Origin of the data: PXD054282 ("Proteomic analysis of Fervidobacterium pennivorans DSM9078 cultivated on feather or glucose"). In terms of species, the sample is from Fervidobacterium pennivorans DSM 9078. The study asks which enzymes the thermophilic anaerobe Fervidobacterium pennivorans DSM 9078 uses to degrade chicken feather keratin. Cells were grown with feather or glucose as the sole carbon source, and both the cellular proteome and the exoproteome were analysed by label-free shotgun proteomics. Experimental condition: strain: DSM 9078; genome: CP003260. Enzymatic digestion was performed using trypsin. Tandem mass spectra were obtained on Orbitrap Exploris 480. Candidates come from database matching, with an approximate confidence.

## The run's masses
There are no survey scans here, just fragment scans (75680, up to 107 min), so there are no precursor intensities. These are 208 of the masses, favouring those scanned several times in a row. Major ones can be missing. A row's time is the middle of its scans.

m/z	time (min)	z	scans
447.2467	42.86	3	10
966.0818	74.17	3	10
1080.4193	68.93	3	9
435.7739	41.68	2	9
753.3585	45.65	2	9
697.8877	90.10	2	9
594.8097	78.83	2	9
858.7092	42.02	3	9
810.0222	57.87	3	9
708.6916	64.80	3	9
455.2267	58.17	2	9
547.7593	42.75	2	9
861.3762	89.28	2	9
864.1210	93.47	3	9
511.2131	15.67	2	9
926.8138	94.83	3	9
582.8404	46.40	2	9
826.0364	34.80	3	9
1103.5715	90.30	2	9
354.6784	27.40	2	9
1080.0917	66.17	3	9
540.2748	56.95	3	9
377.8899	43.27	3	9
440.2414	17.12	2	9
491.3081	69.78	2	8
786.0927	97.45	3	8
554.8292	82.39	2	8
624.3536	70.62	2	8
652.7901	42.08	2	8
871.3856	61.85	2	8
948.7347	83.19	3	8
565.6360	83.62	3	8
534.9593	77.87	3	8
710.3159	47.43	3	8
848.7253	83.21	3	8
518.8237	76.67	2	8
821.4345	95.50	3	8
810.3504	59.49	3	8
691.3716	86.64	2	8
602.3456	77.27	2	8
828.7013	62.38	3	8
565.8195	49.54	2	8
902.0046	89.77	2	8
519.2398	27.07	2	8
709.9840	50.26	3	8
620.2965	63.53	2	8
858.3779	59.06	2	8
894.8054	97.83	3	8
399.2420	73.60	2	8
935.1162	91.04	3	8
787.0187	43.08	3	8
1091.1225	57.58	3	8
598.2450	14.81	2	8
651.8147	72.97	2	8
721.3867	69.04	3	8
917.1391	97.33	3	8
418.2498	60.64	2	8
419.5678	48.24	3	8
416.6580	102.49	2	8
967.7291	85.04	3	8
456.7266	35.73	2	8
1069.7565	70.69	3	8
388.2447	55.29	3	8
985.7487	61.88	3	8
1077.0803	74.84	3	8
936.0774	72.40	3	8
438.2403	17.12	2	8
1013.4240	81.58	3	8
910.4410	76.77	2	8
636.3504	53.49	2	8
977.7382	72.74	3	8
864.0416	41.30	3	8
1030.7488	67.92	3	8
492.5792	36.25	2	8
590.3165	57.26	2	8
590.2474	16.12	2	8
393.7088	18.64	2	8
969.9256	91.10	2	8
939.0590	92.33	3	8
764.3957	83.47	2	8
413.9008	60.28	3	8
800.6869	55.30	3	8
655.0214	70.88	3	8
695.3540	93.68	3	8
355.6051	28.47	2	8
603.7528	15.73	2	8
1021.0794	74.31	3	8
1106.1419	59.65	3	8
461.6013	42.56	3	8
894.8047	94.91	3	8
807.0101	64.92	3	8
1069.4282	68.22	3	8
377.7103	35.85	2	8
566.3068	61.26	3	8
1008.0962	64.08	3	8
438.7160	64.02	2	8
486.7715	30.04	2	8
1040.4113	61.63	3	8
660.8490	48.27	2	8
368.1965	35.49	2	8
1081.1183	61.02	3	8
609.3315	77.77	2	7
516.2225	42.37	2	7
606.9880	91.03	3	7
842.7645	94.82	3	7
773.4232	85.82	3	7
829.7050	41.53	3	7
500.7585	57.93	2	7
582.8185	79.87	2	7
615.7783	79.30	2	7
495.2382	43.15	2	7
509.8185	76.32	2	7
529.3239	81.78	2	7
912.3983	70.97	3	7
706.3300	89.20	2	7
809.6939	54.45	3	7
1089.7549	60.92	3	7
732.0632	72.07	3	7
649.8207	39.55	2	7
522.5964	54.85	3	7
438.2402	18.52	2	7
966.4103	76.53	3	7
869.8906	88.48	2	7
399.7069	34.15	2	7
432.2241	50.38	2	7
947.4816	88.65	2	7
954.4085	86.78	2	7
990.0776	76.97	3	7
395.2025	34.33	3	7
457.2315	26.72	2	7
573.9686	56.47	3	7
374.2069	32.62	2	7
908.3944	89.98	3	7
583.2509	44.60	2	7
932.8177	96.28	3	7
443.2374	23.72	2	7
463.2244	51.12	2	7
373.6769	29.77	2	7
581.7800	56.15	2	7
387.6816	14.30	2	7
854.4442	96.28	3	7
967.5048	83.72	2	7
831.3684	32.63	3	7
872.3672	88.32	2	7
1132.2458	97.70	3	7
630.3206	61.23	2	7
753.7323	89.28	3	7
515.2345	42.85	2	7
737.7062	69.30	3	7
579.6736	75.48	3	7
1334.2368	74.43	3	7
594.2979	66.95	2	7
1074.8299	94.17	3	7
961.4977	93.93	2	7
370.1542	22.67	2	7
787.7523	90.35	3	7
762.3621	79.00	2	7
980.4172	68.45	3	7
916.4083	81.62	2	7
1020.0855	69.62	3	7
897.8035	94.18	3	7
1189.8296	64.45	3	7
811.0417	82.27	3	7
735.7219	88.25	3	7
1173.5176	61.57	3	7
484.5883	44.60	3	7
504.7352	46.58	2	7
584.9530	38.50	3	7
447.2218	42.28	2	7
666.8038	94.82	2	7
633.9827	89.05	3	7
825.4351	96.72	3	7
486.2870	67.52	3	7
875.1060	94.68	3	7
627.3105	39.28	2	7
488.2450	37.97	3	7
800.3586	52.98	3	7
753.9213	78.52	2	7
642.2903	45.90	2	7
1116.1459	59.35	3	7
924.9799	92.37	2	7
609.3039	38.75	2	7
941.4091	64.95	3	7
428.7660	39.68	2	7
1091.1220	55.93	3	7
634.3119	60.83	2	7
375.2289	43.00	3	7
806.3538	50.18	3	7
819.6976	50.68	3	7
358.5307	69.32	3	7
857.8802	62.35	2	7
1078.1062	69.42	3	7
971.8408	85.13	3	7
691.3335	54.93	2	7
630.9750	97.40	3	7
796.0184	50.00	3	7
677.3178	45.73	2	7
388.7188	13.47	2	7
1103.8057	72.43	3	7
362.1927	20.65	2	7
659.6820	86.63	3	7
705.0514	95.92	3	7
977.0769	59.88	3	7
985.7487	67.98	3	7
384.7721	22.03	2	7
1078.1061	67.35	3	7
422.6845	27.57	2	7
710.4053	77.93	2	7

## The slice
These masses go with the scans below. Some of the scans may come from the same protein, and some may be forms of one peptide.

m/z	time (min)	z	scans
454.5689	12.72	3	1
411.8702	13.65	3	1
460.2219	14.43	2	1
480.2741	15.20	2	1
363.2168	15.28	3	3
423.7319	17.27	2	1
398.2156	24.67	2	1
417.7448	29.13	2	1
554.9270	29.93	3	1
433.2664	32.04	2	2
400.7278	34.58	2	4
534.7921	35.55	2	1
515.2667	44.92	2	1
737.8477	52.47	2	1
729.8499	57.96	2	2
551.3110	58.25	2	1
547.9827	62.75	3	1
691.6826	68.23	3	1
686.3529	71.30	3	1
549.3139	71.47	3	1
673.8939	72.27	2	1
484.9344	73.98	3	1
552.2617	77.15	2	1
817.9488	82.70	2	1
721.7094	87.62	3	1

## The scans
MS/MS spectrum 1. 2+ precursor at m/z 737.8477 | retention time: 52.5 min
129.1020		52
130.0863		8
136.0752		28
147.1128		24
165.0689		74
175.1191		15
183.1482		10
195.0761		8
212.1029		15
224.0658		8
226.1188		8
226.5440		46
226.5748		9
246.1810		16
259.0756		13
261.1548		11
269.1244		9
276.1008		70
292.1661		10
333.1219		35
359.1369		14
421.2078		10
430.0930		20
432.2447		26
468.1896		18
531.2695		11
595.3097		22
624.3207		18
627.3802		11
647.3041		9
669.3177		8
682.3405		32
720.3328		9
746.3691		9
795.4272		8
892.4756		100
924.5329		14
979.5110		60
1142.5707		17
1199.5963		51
Fragment ions: 129.1020 is y1-H2O, 130.0863 is y1-NH3, 136.0752 is immonium Y, 147.1128 is y1, 212.1029 is b2-CH4SO, 246.1810 is y2, 259.0756 is b2-NH3, 269.1244 is b3-CH4SO, 276.1008 is b2, 333.1219 is b3, 421.2078 is LSYG internal, 432.2447 is y4, 595.3097 is y5, 647.3041 is PLSYGE internal, 682.3405 is y6, 795.4272 is y7, 892.4756 is y8, 979.5110 is y9, 1142.5707 is y10, 1199.5963 is y11
Putative peptide: M[Oxidation]QGYSPLSYGEVK [secure]
Source protein: Pilus retraction protein PilT (Ferpe_0773, H9UBJ7)

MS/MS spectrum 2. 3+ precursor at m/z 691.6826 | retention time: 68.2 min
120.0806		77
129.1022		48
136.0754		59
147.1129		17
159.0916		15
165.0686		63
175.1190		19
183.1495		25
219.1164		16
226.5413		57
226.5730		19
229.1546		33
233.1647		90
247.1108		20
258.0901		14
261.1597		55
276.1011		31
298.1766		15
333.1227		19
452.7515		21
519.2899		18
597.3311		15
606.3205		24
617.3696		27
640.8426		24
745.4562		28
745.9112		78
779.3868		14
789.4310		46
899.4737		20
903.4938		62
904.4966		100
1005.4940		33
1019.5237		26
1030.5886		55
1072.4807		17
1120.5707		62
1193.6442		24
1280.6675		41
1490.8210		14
Compared with scan 1, the neutral mass is about 598.35 Da heavier. Shared peaks include that scan's b2 and b3. Moved by the same mass: that scan's y1 to 745.4562 (y6 here), y4 to 1030.5886 (y9 here), y5 to 1193.6442 (y10 here), y8 to 1490.8210 (y13 here).
Fragment ions: 136.0754 is immonium Y, 175.1190 is y1, 258.0901 is b2-H2O, 276.1011 is b2, 298.1766 is SPL internal, 333.1227 is b3, 597.3311 is y10^2, 640.8426 is y11^2, 745.4562 is y6, 745.9112 is y13^2, 789.4310 is y14^2, 899.4737 is y16^2, 1030.5886 is y9, 1193.6442 is y10, 1490.8210 is y13
Putative peptide: M[Oxidation]QGYSPLSYGEVKEIVTR [secure]
Source protein: Pilus retraction protein PilT (Ferpe_0773, H9UBJ7)

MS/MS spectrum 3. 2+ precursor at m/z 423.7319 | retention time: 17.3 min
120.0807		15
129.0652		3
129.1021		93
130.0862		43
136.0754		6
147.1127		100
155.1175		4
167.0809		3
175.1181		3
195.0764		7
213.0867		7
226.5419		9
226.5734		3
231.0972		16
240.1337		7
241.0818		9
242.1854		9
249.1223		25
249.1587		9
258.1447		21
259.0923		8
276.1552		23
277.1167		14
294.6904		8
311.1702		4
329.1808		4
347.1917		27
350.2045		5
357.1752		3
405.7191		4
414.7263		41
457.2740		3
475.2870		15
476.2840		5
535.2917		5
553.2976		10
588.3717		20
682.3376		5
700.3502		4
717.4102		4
Fragment ions: 129.1021 is y1-H2O, 130.0862 is y1-NH3, 147.1127 is y1, 231.0972 is a2, 241.0818 is b2-H2O, 242.1854 is LK internal, 258.1447 is y2-H2O, 259.0923 is b2, 276.1552 is y2, 294.6904 is y5^2, 329.1808 is y3-H2O, 347.1917 is y3, 350.2045 is y6-H2O^2, 414.7263 is p-H2O^2, 457.2740 is y4-H2O, 475.2870 is y4, 553.2976 is b5-H2O, 588.3717 is y5, 682.3376 is b6-H2O, 700.3502 is b6, 717.4102 is y6
Putative peptide: EELKAEK [secure]
Source protein: S-layer protein (Ferpe_1923, H9UEM9)

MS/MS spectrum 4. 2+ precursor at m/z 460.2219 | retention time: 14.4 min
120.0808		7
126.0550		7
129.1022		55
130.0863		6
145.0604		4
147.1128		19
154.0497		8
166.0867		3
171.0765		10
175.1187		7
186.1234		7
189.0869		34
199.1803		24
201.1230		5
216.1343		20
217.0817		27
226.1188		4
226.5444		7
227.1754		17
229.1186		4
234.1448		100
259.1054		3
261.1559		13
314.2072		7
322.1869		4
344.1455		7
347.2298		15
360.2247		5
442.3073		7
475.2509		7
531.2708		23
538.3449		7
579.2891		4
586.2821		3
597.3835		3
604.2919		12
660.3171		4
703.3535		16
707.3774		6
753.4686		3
Fragment ions: 129.1022 is y1-H2O, 130.0863 is y1-NH3, 147.1128 is y1, 189.0869 is a2, 217.0817 is b2, 261.1559 is y2, 344.1455 is VED internal, 360.2247 is y3, 475.2509 is y4, 586.2821 is y5-H2O, 604.2919 is y5
Putative peptide: SEVEDVNK [secure]
Source protein: S-layer protein (Ferpe_1923, H9UEM9)

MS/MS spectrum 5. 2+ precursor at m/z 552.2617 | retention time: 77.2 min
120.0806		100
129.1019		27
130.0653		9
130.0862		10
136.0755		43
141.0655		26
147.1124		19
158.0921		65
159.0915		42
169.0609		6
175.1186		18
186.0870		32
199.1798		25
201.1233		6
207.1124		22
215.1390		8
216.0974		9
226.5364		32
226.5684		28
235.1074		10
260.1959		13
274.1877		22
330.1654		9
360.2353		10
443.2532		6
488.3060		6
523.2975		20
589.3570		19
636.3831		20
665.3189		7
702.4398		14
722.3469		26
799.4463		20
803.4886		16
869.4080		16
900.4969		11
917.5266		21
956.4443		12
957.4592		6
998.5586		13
Fragment ions: 120.0806 is immonium F, 158.0921 is y1-NH3, 175.1186 is y1, 207.1124 is a2, 235.1074 is b2, 274.1877 is y2, 665.3189 is y5, 722.3469 is y6, 869.4080 is y7, 956.4443 is y8
Putative peptide: FSFGFEDVR [secure]
Source protein: Pilus retraction protein PilT (Ferpe_0773, H9UBJ7)

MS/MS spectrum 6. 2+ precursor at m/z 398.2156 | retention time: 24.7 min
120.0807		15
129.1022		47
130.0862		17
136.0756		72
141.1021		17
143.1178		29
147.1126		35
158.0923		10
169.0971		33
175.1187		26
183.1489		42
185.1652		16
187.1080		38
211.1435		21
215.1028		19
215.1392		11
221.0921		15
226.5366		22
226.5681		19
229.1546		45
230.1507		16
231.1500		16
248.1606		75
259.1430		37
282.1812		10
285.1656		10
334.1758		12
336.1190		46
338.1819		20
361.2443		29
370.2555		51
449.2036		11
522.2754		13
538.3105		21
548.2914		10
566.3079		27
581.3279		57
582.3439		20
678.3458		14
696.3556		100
Fragment ions: 129.1022 is y1-H2O, 130.0862 is y1-NH3, 136.0756 is immonium Y, 147.1126 is y1, 187.1080 is a2, 215.1028 is b2, 215.1392 is LT internal, 221.0921 is GY internal, 230.1507 is y2-H2O, 248.1606 is y2, 334.1758 is GYL internal, 336.1190 is DGY internal, 361.2443 is y3, 449.2036 is DGYL internal, 581.3279 is y5, 678.3458 is y6-H2O, 696.3556 is y6
Putative peptide: VDGYLTK [secure]
Source protein: Pilus retraction protein PilT (Ferpe_0773, H9UBJ7)

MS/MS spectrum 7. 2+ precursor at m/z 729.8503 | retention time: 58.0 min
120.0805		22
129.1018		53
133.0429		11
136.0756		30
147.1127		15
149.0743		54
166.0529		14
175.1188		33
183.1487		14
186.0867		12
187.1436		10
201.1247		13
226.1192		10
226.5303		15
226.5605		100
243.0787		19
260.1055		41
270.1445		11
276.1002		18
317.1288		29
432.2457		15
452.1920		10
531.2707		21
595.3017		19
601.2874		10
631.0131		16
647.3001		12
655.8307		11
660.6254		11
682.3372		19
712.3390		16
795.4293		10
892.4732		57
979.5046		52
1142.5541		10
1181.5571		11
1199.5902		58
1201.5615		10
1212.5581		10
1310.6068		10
Compared with scan 1, the neutral mass is about 15.99 Da lighter. Recurring here: that scan's y4, y5, y6, y7, y8, y9, y10 and y11. Shifted by that mass: scan 1's b2 to 260.1055, b3 to 317.1288.
Fragment ions: 129.1018 is y1-H2O, 136.0756 is immonium Y, 147.1127 is y1, 186.0867 is QG internal, 201.1247 is LS internal, 243.0787 is b2-NH3, 260.1055 is b2, 317.1288 is b3, 432.2457 is y4, 595.3017 is y5, 647.3001 is PLSYGE internal, 682.3372 is y6, 795.4293 is y7, 892.4732 is y8, 979.5046 is y9, 1142.5541 is y10, 1199.5902 is y11, 1310.6068 is y12-NH3
Putative peptide: MQGYSPLSYGEVK [secure]
Source protein: Pilus retraction protein PilT (Ferpe_0773, H9UBJ7)

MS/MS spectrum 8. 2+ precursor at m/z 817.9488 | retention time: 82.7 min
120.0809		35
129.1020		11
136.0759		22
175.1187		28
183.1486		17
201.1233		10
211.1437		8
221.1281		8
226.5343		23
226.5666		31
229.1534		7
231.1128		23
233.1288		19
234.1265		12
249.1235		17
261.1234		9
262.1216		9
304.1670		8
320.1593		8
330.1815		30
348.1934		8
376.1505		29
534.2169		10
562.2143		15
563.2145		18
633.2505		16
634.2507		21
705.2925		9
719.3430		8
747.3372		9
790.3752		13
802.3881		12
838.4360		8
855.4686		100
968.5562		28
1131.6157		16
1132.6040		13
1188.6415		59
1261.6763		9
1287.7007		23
Fragment ions: 120.0809 is immonium F, 136.0759 is immonium Y, 175.1187 is y1, 183.1486 is IP-CO internal, 201.1233 is TV internal, 211.1437 is IP internal, 221.1281 is a2, 231.1128 is b2-H2O, 249.1235 is b2, 304.1670 is y2, 320.1593 is VGY internal, 330.1815 is b3-H2O, 348.1934 is b3, 838.4360 is y8-NH3, 855.4686 is y8, 968.5562 is y9, 1131.6157 is y10, 1188.6415 is y11, 1287.7007 is y12
Putative peptide: FTVVGYIPNGALVER [secure]
Source protein: Flagellar P-ring protein (flgI, H9UCC1)

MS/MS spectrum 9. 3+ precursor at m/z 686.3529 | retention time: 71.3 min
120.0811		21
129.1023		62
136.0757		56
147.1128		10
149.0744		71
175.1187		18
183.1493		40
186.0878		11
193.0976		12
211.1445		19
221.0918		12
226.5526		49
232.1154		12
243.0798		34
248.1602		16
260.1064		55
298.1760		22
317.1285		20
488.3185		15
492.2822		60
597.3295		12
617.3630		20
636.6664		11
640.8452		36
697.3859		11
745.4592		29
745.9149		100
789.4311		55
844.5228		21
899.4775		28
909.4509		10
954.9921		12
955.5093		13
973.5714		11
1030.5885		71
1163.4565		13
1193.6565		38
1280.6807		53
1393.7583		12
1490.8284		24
Against scan 2, this peptide measures about 15.99 Da lighter. Recurring here: scan 2's y9, y10, y10^2, y11^2, y13, y13^2, y14^2 and y16^2. Moved by the same mass: that scan's b2 to 260.1064, b3 to 317.1285.
Fragment ions: 136.0757 is immonium Y, 175.1187 is y1, 183.1493 is PL-CO internal, 186.0878 is QG internal, 193.0976 is GY-CO internal, 211.1445 is PL internal, 221.0918 is GY internal, 232.1154 is a2, 243.0798 is b2-NH3, 260.1064 is b2, 298.1760 is SPL internal, 317.1285 is b3, 488.3185 is y4, 597.3295 is y10^2, 617.3630 is y5, 640.8452 is y11^2, 697.3859 is y12^2, 745.4592 is y6, 745.9149 is y13^2, 789.4311 is y14^2, 844.5228 is y7, 899.4775 is y16^2, 954.9921 is y17-NH3^2, 973.5714 is y8, 1030.5885 is y9, 1193.6565 is y10, 1280.6807 is y11, 1393.7583 is y12, 1490.8284 is y13
Putative peptide: MQGYSPLSYGEVKEIVTR [secure]
Source protein: Pilus retraction protein PilT (Ferpe_0773, H9UBJ7)

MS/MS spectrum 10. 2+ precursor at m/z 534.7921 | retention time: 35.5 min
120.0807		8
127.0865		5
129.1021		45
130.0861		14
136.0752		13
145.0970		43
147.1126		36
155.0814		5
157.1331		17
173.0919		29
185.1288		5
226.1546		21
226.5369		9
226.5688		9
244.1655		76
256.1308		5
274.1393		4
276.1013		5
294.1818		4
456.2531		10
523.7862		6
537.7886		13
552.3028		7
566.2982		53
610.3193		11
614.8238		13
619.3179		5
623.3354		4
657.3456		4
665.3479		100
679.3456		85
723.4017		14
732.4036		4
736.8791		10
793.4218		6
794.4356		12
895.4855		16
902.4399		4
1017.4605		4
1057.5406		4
Fragment ions: 120.0807 is immonium F, 129.1021 is y1-H2O, 130.0861 is y1-NH3, 145.0970 is a2, 147.1126 is y1, 155.0814 is b2-H2O, 173.0919 is b2, 256.1308 is b3-H2O, 274.1393 is b3, 294.1818 is y2, 610.3193 is y5, 723.4017 is y6, 794.4356 is y7, 895.4855 is y8
Putative peptide: TATAINTTFK via the M+1 peak [secure]
Source protein: Flagellar P-ring protein (flgI, H9UCC1)

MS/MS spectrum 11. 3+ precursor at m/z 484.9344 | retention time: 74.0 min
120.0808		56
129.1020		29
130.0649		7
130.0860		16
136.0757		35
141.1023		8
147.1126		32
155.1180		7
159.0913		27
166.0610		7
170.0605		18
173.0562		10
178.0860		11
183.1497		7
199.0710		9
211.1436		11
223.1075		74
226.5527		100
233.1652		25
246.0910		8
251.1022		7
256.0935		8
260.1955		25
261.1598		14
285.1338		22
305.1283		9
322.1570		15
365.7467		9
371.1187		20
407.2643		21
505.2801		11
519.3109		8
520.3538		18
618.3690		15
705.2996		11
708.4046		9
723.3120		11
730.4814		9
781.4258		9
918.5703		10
Fragment ions: 120.0808 is immonium F, 129.1020 is y1-H2O, 130.0860 is y1-NH3, 136.0757 is immonium Y, 147.1126 is y1, 183.1497 is PL-CO internal, 211.1436 is PL internal, 223.1075 is a2, 233.1652 is IF-CO internal, 251.1022 is b2, 260.1955 is y2, 261.1598 is IF internal, 285.1338 is FH internal, 365.7467 is y6^2, 407.2643 is y3, 519.3109 is y9-H2O^2, 520.3538 is y4, 705.2996 is b6-H2O, 723.3120 is b6, 730.4814 is y6, 918.5703 is y8
Putative peptide: SYFHTSPLIFIK [secure]
Source protein: Magnesium transporter MgtE (Ferpe_0047, H9U9L6)

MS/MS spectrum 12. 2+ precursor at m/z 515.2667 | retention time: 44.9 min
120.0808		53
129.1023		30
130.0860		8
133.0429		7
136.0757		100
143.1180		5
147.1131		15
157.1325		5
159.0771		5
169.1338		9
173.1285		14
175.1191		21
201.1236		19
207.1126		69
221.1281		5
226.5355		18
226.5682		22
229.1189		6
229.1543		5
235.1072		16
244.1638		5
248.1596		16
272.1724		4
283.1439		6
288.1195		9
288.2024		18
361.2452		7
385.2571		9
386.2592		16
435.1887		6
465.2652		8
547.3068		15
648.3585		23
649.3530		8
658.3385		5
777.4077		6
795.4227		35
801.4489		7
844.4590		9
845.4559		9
Fragment ions: 120.0808 is immonium F, 129.1023 is y1-H2O, 130.0860 is y1-NH3, 136.0757 is immonium Y, 147.1131 is y1, 159.0771 is TG internal, 207.1126 is a2, 235.1072 is b2, 248.1596 is y2, 288.1195 is TGE internal, 361.2452 is y3, 435.1887 is FTGE internal, 547.3068 is y5, 648.3585 is y6, 777.4077 is y7-H2O, 795.4227 is y7
Putative peptide: AYFTGEITK [secure]
Source protein: Pilus retraction protein PilT (Ferpe_0773, H9UBJ7)

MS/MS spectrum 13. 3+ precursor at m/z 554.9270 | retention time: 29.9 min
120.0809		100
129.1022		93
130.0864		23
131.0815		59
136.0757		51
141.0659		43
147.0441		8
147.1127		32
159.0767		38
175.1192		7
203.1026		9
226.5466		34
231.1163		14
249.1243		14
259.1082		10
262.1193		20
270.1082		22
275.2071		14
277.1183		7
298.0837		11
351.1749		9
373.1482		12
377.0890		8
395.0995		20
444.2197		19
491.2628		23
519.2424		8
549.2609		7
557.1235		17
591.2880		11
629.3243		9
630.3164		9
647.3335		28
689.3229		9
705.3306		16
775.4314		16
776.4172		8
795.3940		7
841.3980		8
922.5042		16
Fragment ions: none
Putative peptide: none found

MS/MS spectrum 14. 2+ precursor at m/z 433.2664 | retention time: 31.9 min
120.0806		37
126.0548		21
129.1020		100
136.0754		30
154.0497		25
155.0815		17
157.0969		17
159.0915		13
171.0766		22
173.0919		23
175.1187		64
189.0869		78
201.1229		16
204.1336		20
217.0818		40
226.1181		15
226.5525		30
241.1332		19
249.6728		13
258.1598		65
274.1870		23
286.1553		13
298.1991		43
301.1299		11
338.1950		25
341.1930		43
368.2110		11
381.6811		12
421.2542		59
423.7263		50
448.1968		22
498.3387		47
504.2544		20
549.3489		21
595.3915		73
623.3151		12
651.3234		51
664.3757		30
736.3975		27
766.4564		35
Fragment ions: 129.1020 is a2, 157.0969 is b2, 175.1187 is y1, 249.6728 is y4^2, 298.1991 is y5^2, 498.3387 is y4, 595.3915 is y5, 766.4564 is y7
Putative peptide: VGNPPIIR [secure]
Source protein: Pilus retraction protein PilT (Ferpe_0773, H9UBJ7)

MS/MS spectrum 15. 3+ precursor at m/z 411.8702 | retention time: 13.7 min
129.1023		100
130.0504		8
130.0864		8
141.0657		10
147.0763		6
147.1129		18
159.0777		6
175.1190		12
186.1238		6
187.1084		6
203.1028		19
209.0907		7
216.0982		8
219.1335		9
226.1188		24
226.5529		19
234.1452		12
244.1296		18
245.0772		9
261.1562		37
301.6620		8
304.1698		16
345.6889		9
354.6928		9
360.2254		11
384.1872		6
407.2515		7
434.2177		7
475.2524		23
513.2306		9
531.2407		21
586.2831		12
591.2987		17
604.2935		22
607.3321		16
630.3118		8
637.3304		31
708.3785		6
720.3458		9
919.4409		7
Relative to scan 4, this peptide measures about 314.16 Da heavier. The peaks in common include scan 4's y1, y2, y3, y4 and y5. Moved by the same mass: scan 4's b2 to 531.2407 (b5 here).
Fragment ions: 129.1023 is y1-H2O, 130.0864 is y1-NH3, 147.1129 is y1, 159.0777 is a2, 244.1296 is y2-NH3, 261.1562 is y2, 360.2254 is y3, 384.1872 is b4-H2O, 475.2524 is y4, 513.2306 is b5-H2O, 531.2407 is b5, 586.2831 is y5-H2O, 604.2935 is y5, 630.3118 is b6, 919.4409 is y8
Putative peptide: ADKSEVEDVNK [secure]
Source protein: S-layer protein (Ferpe_1923, H9UEM9)

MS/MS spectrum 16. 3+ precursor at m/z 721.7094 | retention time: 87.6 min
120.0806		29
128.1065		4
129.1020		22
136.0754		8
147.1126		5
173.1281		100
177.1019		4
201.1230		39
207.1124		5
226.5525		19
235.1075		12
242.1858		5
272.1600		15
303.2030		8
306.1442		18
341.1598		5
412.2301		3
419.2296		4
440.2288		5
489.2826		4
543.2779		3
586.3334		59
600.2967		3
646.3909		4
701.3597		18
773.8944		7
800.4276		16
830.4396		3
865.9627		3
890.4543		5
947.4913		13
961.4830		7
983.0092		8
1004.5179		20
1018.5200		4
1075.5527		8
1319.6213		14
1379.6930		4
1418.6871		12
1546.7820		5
Fragment ions: none
Putative peptide: no peptide assigned
A peptide near this m/z would explain some peaks: SIAYAIKVDEAGFVDPWGVK/3 at m/z 722.38, with 147.1126 is y1, 201.1230 is b2, 272.1600 is b3, 303.2030 is y3, 489.2826 is y4, 586.3334 is y5, 701.3597 is y6, 800.4276 is y7, 1004.5179 is y9, 1075.5527 is y10, 1319.6213 is y12, 1418.6871 is y13, 1546.7820 is y14

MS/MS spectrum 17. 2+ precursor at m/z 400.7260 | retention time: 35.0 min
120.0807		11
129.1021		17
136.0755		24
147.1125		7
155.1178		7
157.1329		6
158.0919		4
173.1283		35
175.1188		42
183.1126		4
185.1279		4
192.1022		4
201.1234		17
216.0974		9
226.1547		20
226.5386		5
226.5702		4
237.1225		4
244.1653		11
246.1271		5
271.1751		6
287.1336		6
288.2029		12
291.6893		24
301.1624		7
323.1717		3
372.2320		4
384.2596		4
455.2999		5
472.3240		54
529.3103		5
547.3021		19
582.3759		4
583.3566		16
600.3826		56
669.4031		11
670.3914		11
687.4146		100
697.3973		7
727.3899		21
Fragment ions: none
Putative peptide: unassigned

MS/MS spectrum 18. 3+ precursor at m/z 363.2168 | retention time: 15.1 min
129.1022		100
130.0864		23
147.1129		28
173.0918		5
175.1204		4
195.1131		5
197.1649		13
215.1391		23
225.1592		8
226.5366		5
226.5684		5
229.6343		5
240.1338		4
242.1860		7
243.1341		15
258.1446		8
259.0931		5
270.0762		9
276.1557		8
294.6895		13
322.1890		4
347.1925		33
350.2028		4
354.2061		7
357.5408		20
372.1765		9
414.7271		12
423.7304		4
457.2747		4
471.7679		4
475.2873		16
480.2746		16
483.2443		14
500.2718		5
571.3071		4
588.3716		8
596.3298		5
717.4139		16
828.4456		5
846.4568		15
Relative to scan 3, the neutral mass is about 241.18 Da heavier. Shared peaks include scan 3's y1, y2, y3, y4, y5, y5^2 and y6. Shifted by that mass: that scan's b2 to 500.2718 (b4 here).
Fragment ions: 129.1022 is y1-H2O, 130.0864 is y1-NH3, 147.1129 is y1, 215.1391 is LE-CO internal, 225.1592 is b2-NH3, 229.6343 is y4-NH3^2, 242.1860 is b2, 243.1341 is LE internal, 258.1446 is y2-H2O, 259.0931 is EE internal, 276.1557 is y2, 294.6895 is y5^2, 347.1925 is y3, 350.2028 is y6-H2O^2, 354.2061 is b3-NH3, 357.5408 is p-NH3^3, 372.1765 is LEE internal, 414.7271 is y7-H2O^2, 423.7304 is y7^2, 457.2747 is y4-H2O, 475.2873 is y4, 480.2746 is y8^2, 483.2443 is b4-NH3, 500.2718 is b4, 588.3716 is y5, 596.3298 is b5-NH3, 717.4139 is y6, 828.4456 is y7-H2O, 846.4568 is y7
Putative peptide: KLEELKAEK [secure]
Source protein: S-layer protein (Ferpe_1923, H9UEM9)

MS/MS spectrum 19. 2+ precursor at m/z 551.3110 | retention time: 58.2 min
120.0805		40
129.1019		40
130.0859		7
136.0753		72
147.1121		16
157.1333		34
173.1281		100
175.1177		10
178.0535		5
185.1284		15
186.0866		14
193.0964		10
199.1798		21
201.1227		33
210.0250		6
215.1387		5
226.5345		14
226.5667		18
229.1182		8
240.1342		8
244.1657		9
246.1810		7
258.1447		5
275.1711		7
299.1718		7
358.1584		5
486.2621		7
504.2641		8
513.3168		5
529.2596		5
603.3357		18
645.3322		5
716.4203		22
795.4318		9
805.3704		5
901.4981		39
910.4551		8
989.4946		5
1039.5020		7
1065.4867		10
Fragment ions: 129.1019 is y1-H2O, 130.0859 is y1-NH3, 147.1121 is y1, 173.1281 is a2, 186.0866 is GQ internal, 201.1227 is b2, 229.1182 is VE internal, 240.1342 is b3-H2O, 246.1810 is y2, 258.1447 is b3, 299.1718 is LGQ internal, 358.1584 is VEE internal, 486.2621 is y4-H2O, 504.2641 is y4, 603.3357 is y5, 716.4203 is y6, 901.4981 is y8
Putative peptide: SLGQIVEEVK [secure]
Source protein: S-layer protein (Ferpe_1923, H9UEM9)

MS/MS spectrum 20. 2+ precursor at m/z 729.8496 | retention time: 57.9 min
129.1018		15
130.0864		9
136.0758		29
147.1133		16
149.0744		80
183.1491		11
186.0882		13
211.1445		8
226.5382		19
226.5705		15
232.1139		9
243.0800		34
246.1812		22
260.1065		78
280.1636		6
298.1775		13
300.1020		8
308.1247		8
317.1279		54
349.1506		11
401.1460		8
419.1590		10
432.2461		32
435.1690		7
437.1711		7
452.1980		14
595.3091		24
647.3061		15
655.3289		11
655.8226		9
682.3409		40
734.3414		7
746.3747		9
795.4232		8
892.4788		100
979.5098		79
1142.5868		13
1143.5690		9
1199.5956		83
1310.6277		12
The same precursor as scan 7 and at about the same time. The peaks in common include that scan's y1, y4, y5, y6, y7, y8, y9 and y11.
Fragment ions: 129.1018 is y1-H2O, 130.0864 is y1-NH3, 136.0758 is immonium Y, 147.1133 is y1, 183.1491 is PL-CO internal, 186.0882 is QG internal, 211.1445 is PL internal, 232.1139 is a2, 243.0800 is b2-NH3, 246.1812 is y2, 260.1065 is b2, 280.1636 is SPL-H2O internal, 298.1775 is SPL internal, 300.1020 is b3-NH3, 308.1247 is GYS internal, 317.1279 is b3, 349.1506 is QGY internal, 432.2461 is y4, 595.3091 is y5, 647.3061 is PLSYGE internal, 655.3289 is y12-H2O^2, 655.8226 is y12-NH3^2, 682.3409 is y6, 795.4232 is y7, 892.4788 is y8, 979.5098 is y9, 1199.5956 is y11, 1310.6277 is y12-NH3
Putative peptide: MQGYSPLSYGEVK [secure]
Source protein: Pilus retraction protein PilT (Ferpe_0773, H9UBJ7)

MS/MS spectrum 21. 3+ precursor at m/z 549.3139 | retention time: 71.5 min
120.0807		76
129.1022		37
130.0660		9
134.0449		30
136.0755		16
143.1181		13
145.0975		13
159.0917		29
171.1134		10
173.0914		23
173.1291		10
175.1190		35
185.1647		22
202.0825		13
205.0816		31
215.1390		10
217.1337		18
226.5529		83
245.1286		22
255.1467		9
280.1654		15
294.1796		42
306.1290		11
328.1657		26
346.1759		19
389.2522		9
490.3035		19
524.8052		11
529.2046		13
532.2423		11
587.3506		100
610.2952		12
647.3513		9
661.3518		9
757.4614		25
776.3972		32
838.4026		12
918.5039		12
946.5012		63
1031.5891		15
Fragment ions: 120.0807 is immonium F, 143.1181 is LG-CO internal, 171.1134 is LG internal, 175.1190 is y1, 215.1390 is TI internal, 294.1796 is y5^2, 389.2522 is y3, 490.3035 is y4, 587.3506 is y5, 647.3513 is b5, 757.4614 is y7, 776.3972 is b6, 918.5039 is a8, 946.5012 is b8
Putative peptide: IRTFEELGLPTTIR [secure]
Source protein: Pilus retraction protein PilT (Ferpe_0773, H9UBJ7)

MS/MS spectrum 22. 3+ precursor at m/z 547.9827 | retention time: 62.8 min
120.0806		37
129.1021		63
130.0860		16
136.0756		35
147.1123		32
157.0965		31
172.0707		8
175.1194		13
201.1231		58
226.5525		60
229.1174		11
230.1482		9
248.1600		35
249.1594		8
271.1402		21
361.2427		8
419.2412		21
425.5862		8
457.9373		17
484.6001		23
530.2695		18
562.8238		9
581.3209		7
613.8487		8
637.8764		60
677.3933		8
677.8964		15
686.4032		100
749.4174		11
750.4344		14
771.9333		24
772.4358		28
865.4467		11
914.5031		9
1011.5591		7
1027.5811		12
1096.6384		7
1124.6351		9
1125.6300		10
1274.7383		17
Compared with scan 14, the neutral mass is about 776.41 Da heavier. The peaks in common include that scan's b2. Shifted by that mass, divided by the ion's charge: scan 14's y4 to 1274.7383 (y11 here), y4^2 to 637.8764 (y11^2 here), y5^2 to 686.4032 (y12^2 here).
Fragment ions: 129.1021 is a2, 130.0860 is y1-NH3, 136.0756 is immonium Y, 147.1123 is y1, 157.0965 is b2, 172.0707 is GN internal, 230.1482 is y2-H2O, 248.1600 is y2, 271.1402 is b3, 361.2427 is y3, 457.9373 is y12^3, 581.3209 is y5, 637.8764 is y11^2, 677.3933 is y12-H2O^2, 677.8964 is y12-NH3^2, 686.4032 is y12^2, 771.9333 is y14^2, 772.4358 is y14^2 M+1, 1274.7383 is y11
Putative peptide: VGNPPIIRVDGYLTK [secure]
Source protein: Pilus retraction protein PilT (Ferpe_0773, H9UBJ7)

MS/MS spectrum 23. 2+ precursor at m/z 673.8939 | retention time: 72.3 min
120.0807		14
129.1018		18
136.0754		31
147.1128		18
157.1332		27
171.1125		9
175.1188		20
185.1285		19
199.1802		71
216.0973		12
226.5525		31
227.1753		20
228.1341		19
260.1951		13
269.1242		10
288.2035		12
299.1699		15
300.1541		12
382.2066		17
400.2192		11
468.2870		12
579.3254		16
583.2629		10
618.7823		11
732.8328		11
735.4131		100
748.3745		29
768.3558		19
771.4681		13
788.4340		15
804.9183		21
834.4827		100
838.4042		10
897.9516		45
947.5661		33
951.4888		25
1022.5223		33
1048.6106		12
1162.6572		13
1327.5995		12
Fragment ions: 136.0754 is immonium Y, 157.1332 is a2, 175.1188 is y1, 185.1285 is b2, 216.0973 is NT internal, 299.1699 is b3, 382.2066 is b4-H2O, 400.2192 is b4, 579.3254 is y4, 735.4131 is y6, 834.4827 is y7, 947.5661 is y8, 1048.6106 is y9, 1162.6572 is y10
Putative peptide: LANTLVGVIYQR [secure]
Source protein: Pilus retraction protein PilT (Ferpe_0773, H9UBJ7)

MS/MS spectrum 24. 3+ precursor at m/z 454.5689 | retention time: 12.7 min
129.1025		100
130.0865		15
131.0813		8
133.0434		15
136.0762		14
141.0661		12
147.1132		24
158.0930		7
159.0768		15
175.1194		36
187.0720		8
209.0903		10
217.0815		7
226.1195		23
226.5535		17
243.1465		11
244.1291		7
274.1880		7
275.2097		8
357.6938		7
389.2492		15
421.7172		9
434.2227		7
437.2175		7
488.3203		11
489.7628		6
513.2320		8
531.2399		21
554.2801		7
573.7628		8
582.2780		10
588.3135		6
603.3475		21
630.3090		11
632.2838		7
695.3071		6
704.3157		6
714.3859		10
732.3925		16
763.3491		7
Compared with scan 15, the neutral mass is about 128.10 Da heavier. Recurring here: scan 15's b5, b6 and y1. Moved by the same mass: that scan's y2 to 389.2492 (y3 here), y3 to 488.3203 (y4 here), y4 to 603.3475 (y5 here), y5 to 732.3925 (y6 here).
Fragment ions: 129.1025 is y1-H2O, 130.0865 is y1-NH3, 147.1132 is y1, 159.0768 is a2, 187.0720 is b2, 275.2097 is y2, 357.6938 is y6-H2O^2, 389.2492 is y3, 488.3203 is y4, 513.2320 is b5-H2O, 531.2399 is b5, 588.3135 is y10^2, 603.3475 is y5, 630.3090 is b6, 714.3859 is y6-H2O, 732.3925 is y6
Putative peptide: ADKSEVEDVNKK [secure]
Source protein: S-layer protein (Ferpe_1923, H9UEM9)

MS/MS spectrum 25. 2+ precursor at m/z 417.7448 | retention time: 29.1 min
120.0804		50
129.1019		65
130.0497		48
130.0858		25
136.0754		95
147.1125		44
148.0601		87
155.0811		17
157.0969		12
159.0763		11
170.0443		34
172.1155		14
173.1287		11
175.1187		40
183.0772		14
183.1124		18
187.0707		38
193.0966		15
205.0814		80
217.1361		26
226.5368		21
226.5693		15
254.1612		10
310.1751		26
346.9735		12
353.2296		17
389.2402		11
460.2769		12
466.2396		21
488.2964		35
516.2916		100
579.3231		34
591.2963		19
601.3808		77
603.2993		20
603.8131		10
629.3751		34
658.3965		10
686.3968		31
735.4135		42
Relative to scan 23, this peptide measures about 512.30 Da lighter. The peaks in common include that scan's y1, y4 and y6.
Fragment ions: 129.1019 is a2, 136.0754 is immonium Y, 157.0969 is b2, 175.1187 is y1, 466.2396 is y3, 579.3231 is y4, 735.4135 is y6
Putative peptide: VGVIYQR [probable]
Source protein: Pilus retraction protein PilT (Ferpe_0773, H9UBJ7)

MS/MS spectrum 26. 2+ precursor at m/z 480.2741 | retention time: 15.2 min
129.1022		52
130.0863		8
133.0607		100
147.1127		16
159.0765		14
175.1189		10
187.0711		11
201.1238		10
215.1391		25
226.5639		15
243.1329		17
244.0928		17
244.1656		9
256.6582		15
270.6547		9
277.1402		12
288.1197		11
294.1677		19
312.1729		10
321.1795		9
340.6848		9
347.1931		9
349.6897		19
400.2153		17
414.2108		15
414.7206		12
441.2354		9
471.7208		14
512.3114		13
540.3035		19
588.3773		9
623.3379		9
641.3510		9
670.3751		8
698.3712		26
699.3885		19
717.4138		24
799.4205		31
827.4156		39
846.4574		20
Against scan 3, the neutral mass is about 113.08 Da heavier. Shared peaks include that scan's y1, y3, y5 and y6.
Fragment ions: 129.1022 is y1-H2O, 130.0863 is y1-NH3, 147.1127 is y1, 215.1391 is a2, 243.1329 is b2, 347.1931 is y3, 588.3773 is y5, 717.4138 is y6, 846.4574 is y7
Putative peptide: LEELKAEK [secure]
Source protein: S-layer protein (Ferpe_1923, H9UEM9)

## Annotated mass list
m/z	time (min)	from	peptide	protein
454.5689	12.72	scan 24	ADKSEVEDVNKK	S-layer protein (H9UEM9)
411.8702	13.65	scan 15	ADKSEVEDVNK	S-layer protein (H9UEM9)
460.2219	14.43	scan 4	SEVEDVNK	S-layer protein (H9UEM9)
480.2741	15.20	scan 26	LEELKAEK	S-layer protein (H9UEM9)
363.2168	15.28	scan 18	KLEELKAEK	S-layer protein (H9UEM9)
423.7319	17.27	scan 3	EELKAEK	S-layer protein (H9UEM9)
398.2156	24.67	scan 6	VDGYLTK	Pilus retraction protein PilT (H9UBJ7)
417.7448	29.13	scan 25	VGVIYQR	Pilus retraction protein PilT (H9UBJ7)
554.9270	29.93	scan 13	unknown	-
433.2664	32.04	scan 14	VGNPPIIR	Pilus retraction protein PilT (H9UBJ7)
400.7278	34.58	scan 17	unknown	-
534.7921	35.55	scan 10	TATAINTTFK via the M+1 peak	flgI
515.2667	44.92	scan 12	AYFTGEITK	Pilus retraction protein PilT (H9UBJ7)
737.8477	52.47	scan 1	M[Oxidation]QGYSPLSYGEVK	Pilus retraction protein PilT (H9UBJ7)
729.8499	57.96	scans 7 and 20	MQGYSPLSYGEVK	Pilus retraction protein PilT (H9UBJ7)
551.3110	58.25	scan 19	SLGQIVEEVK	S-layer protein (H9UEM9)
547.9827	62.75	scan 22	VGNPPIIRVDGYLTK	Pilus retraction protein PilT (H9UBJ7)
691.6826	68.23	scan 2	M[Oxidation]QGYSPLSYGEVKEIVTR	Pilus retraction protein PilT (H9UBJ7)
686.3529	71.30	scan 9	MQGYSPLSYGEVKEIVTR	Pilus retraction protein PilT (H9UBJ7)
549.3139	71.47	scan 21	IRTFEELGLPTTIR	Pilus retraction protein PilT (H9UBJ7)
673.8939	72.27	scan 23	LANTLVGVIYQR	Pilus retraction protein PilT (H9UBJ7)
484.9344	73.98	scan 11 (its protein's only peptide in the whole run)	SYFHTSPLIFIK	Magnesium transporter MgtE (H9U9L6) (rests on one peptide)
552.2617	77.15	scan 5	FSFGFEDVR	Pilus retraction protein PilT (H9UBJ7)
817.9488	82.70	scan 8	FTVVGYIPNGALVER	flgI
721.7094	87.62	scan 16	unknown	-

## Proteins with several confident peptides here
- Scans 1, 2, 5, 6, 7, 9, 12, 14, 20, 21, 22, 23 and 25: 10 peptides of Pilus retraction protein PilT (Ferpe_0773, H9UBJ7). These scans cover residues 23-55, 71-79, 102-115, 255-266 and 322-330 of its 352 residues.
- Scans 3, 4, 15, 18, 19, 24 and 26: 7 peptides of S-layer protein (Ferpe_1923, H9UEM9). These scans cover residues 368-397 of its 429 residues.
- Scans 8 and 10: 2 peptides of Flagellar P-ring protein (flgI, H9UCC1). These scans cover residues 161-175 and 202-211 of its 335 residues.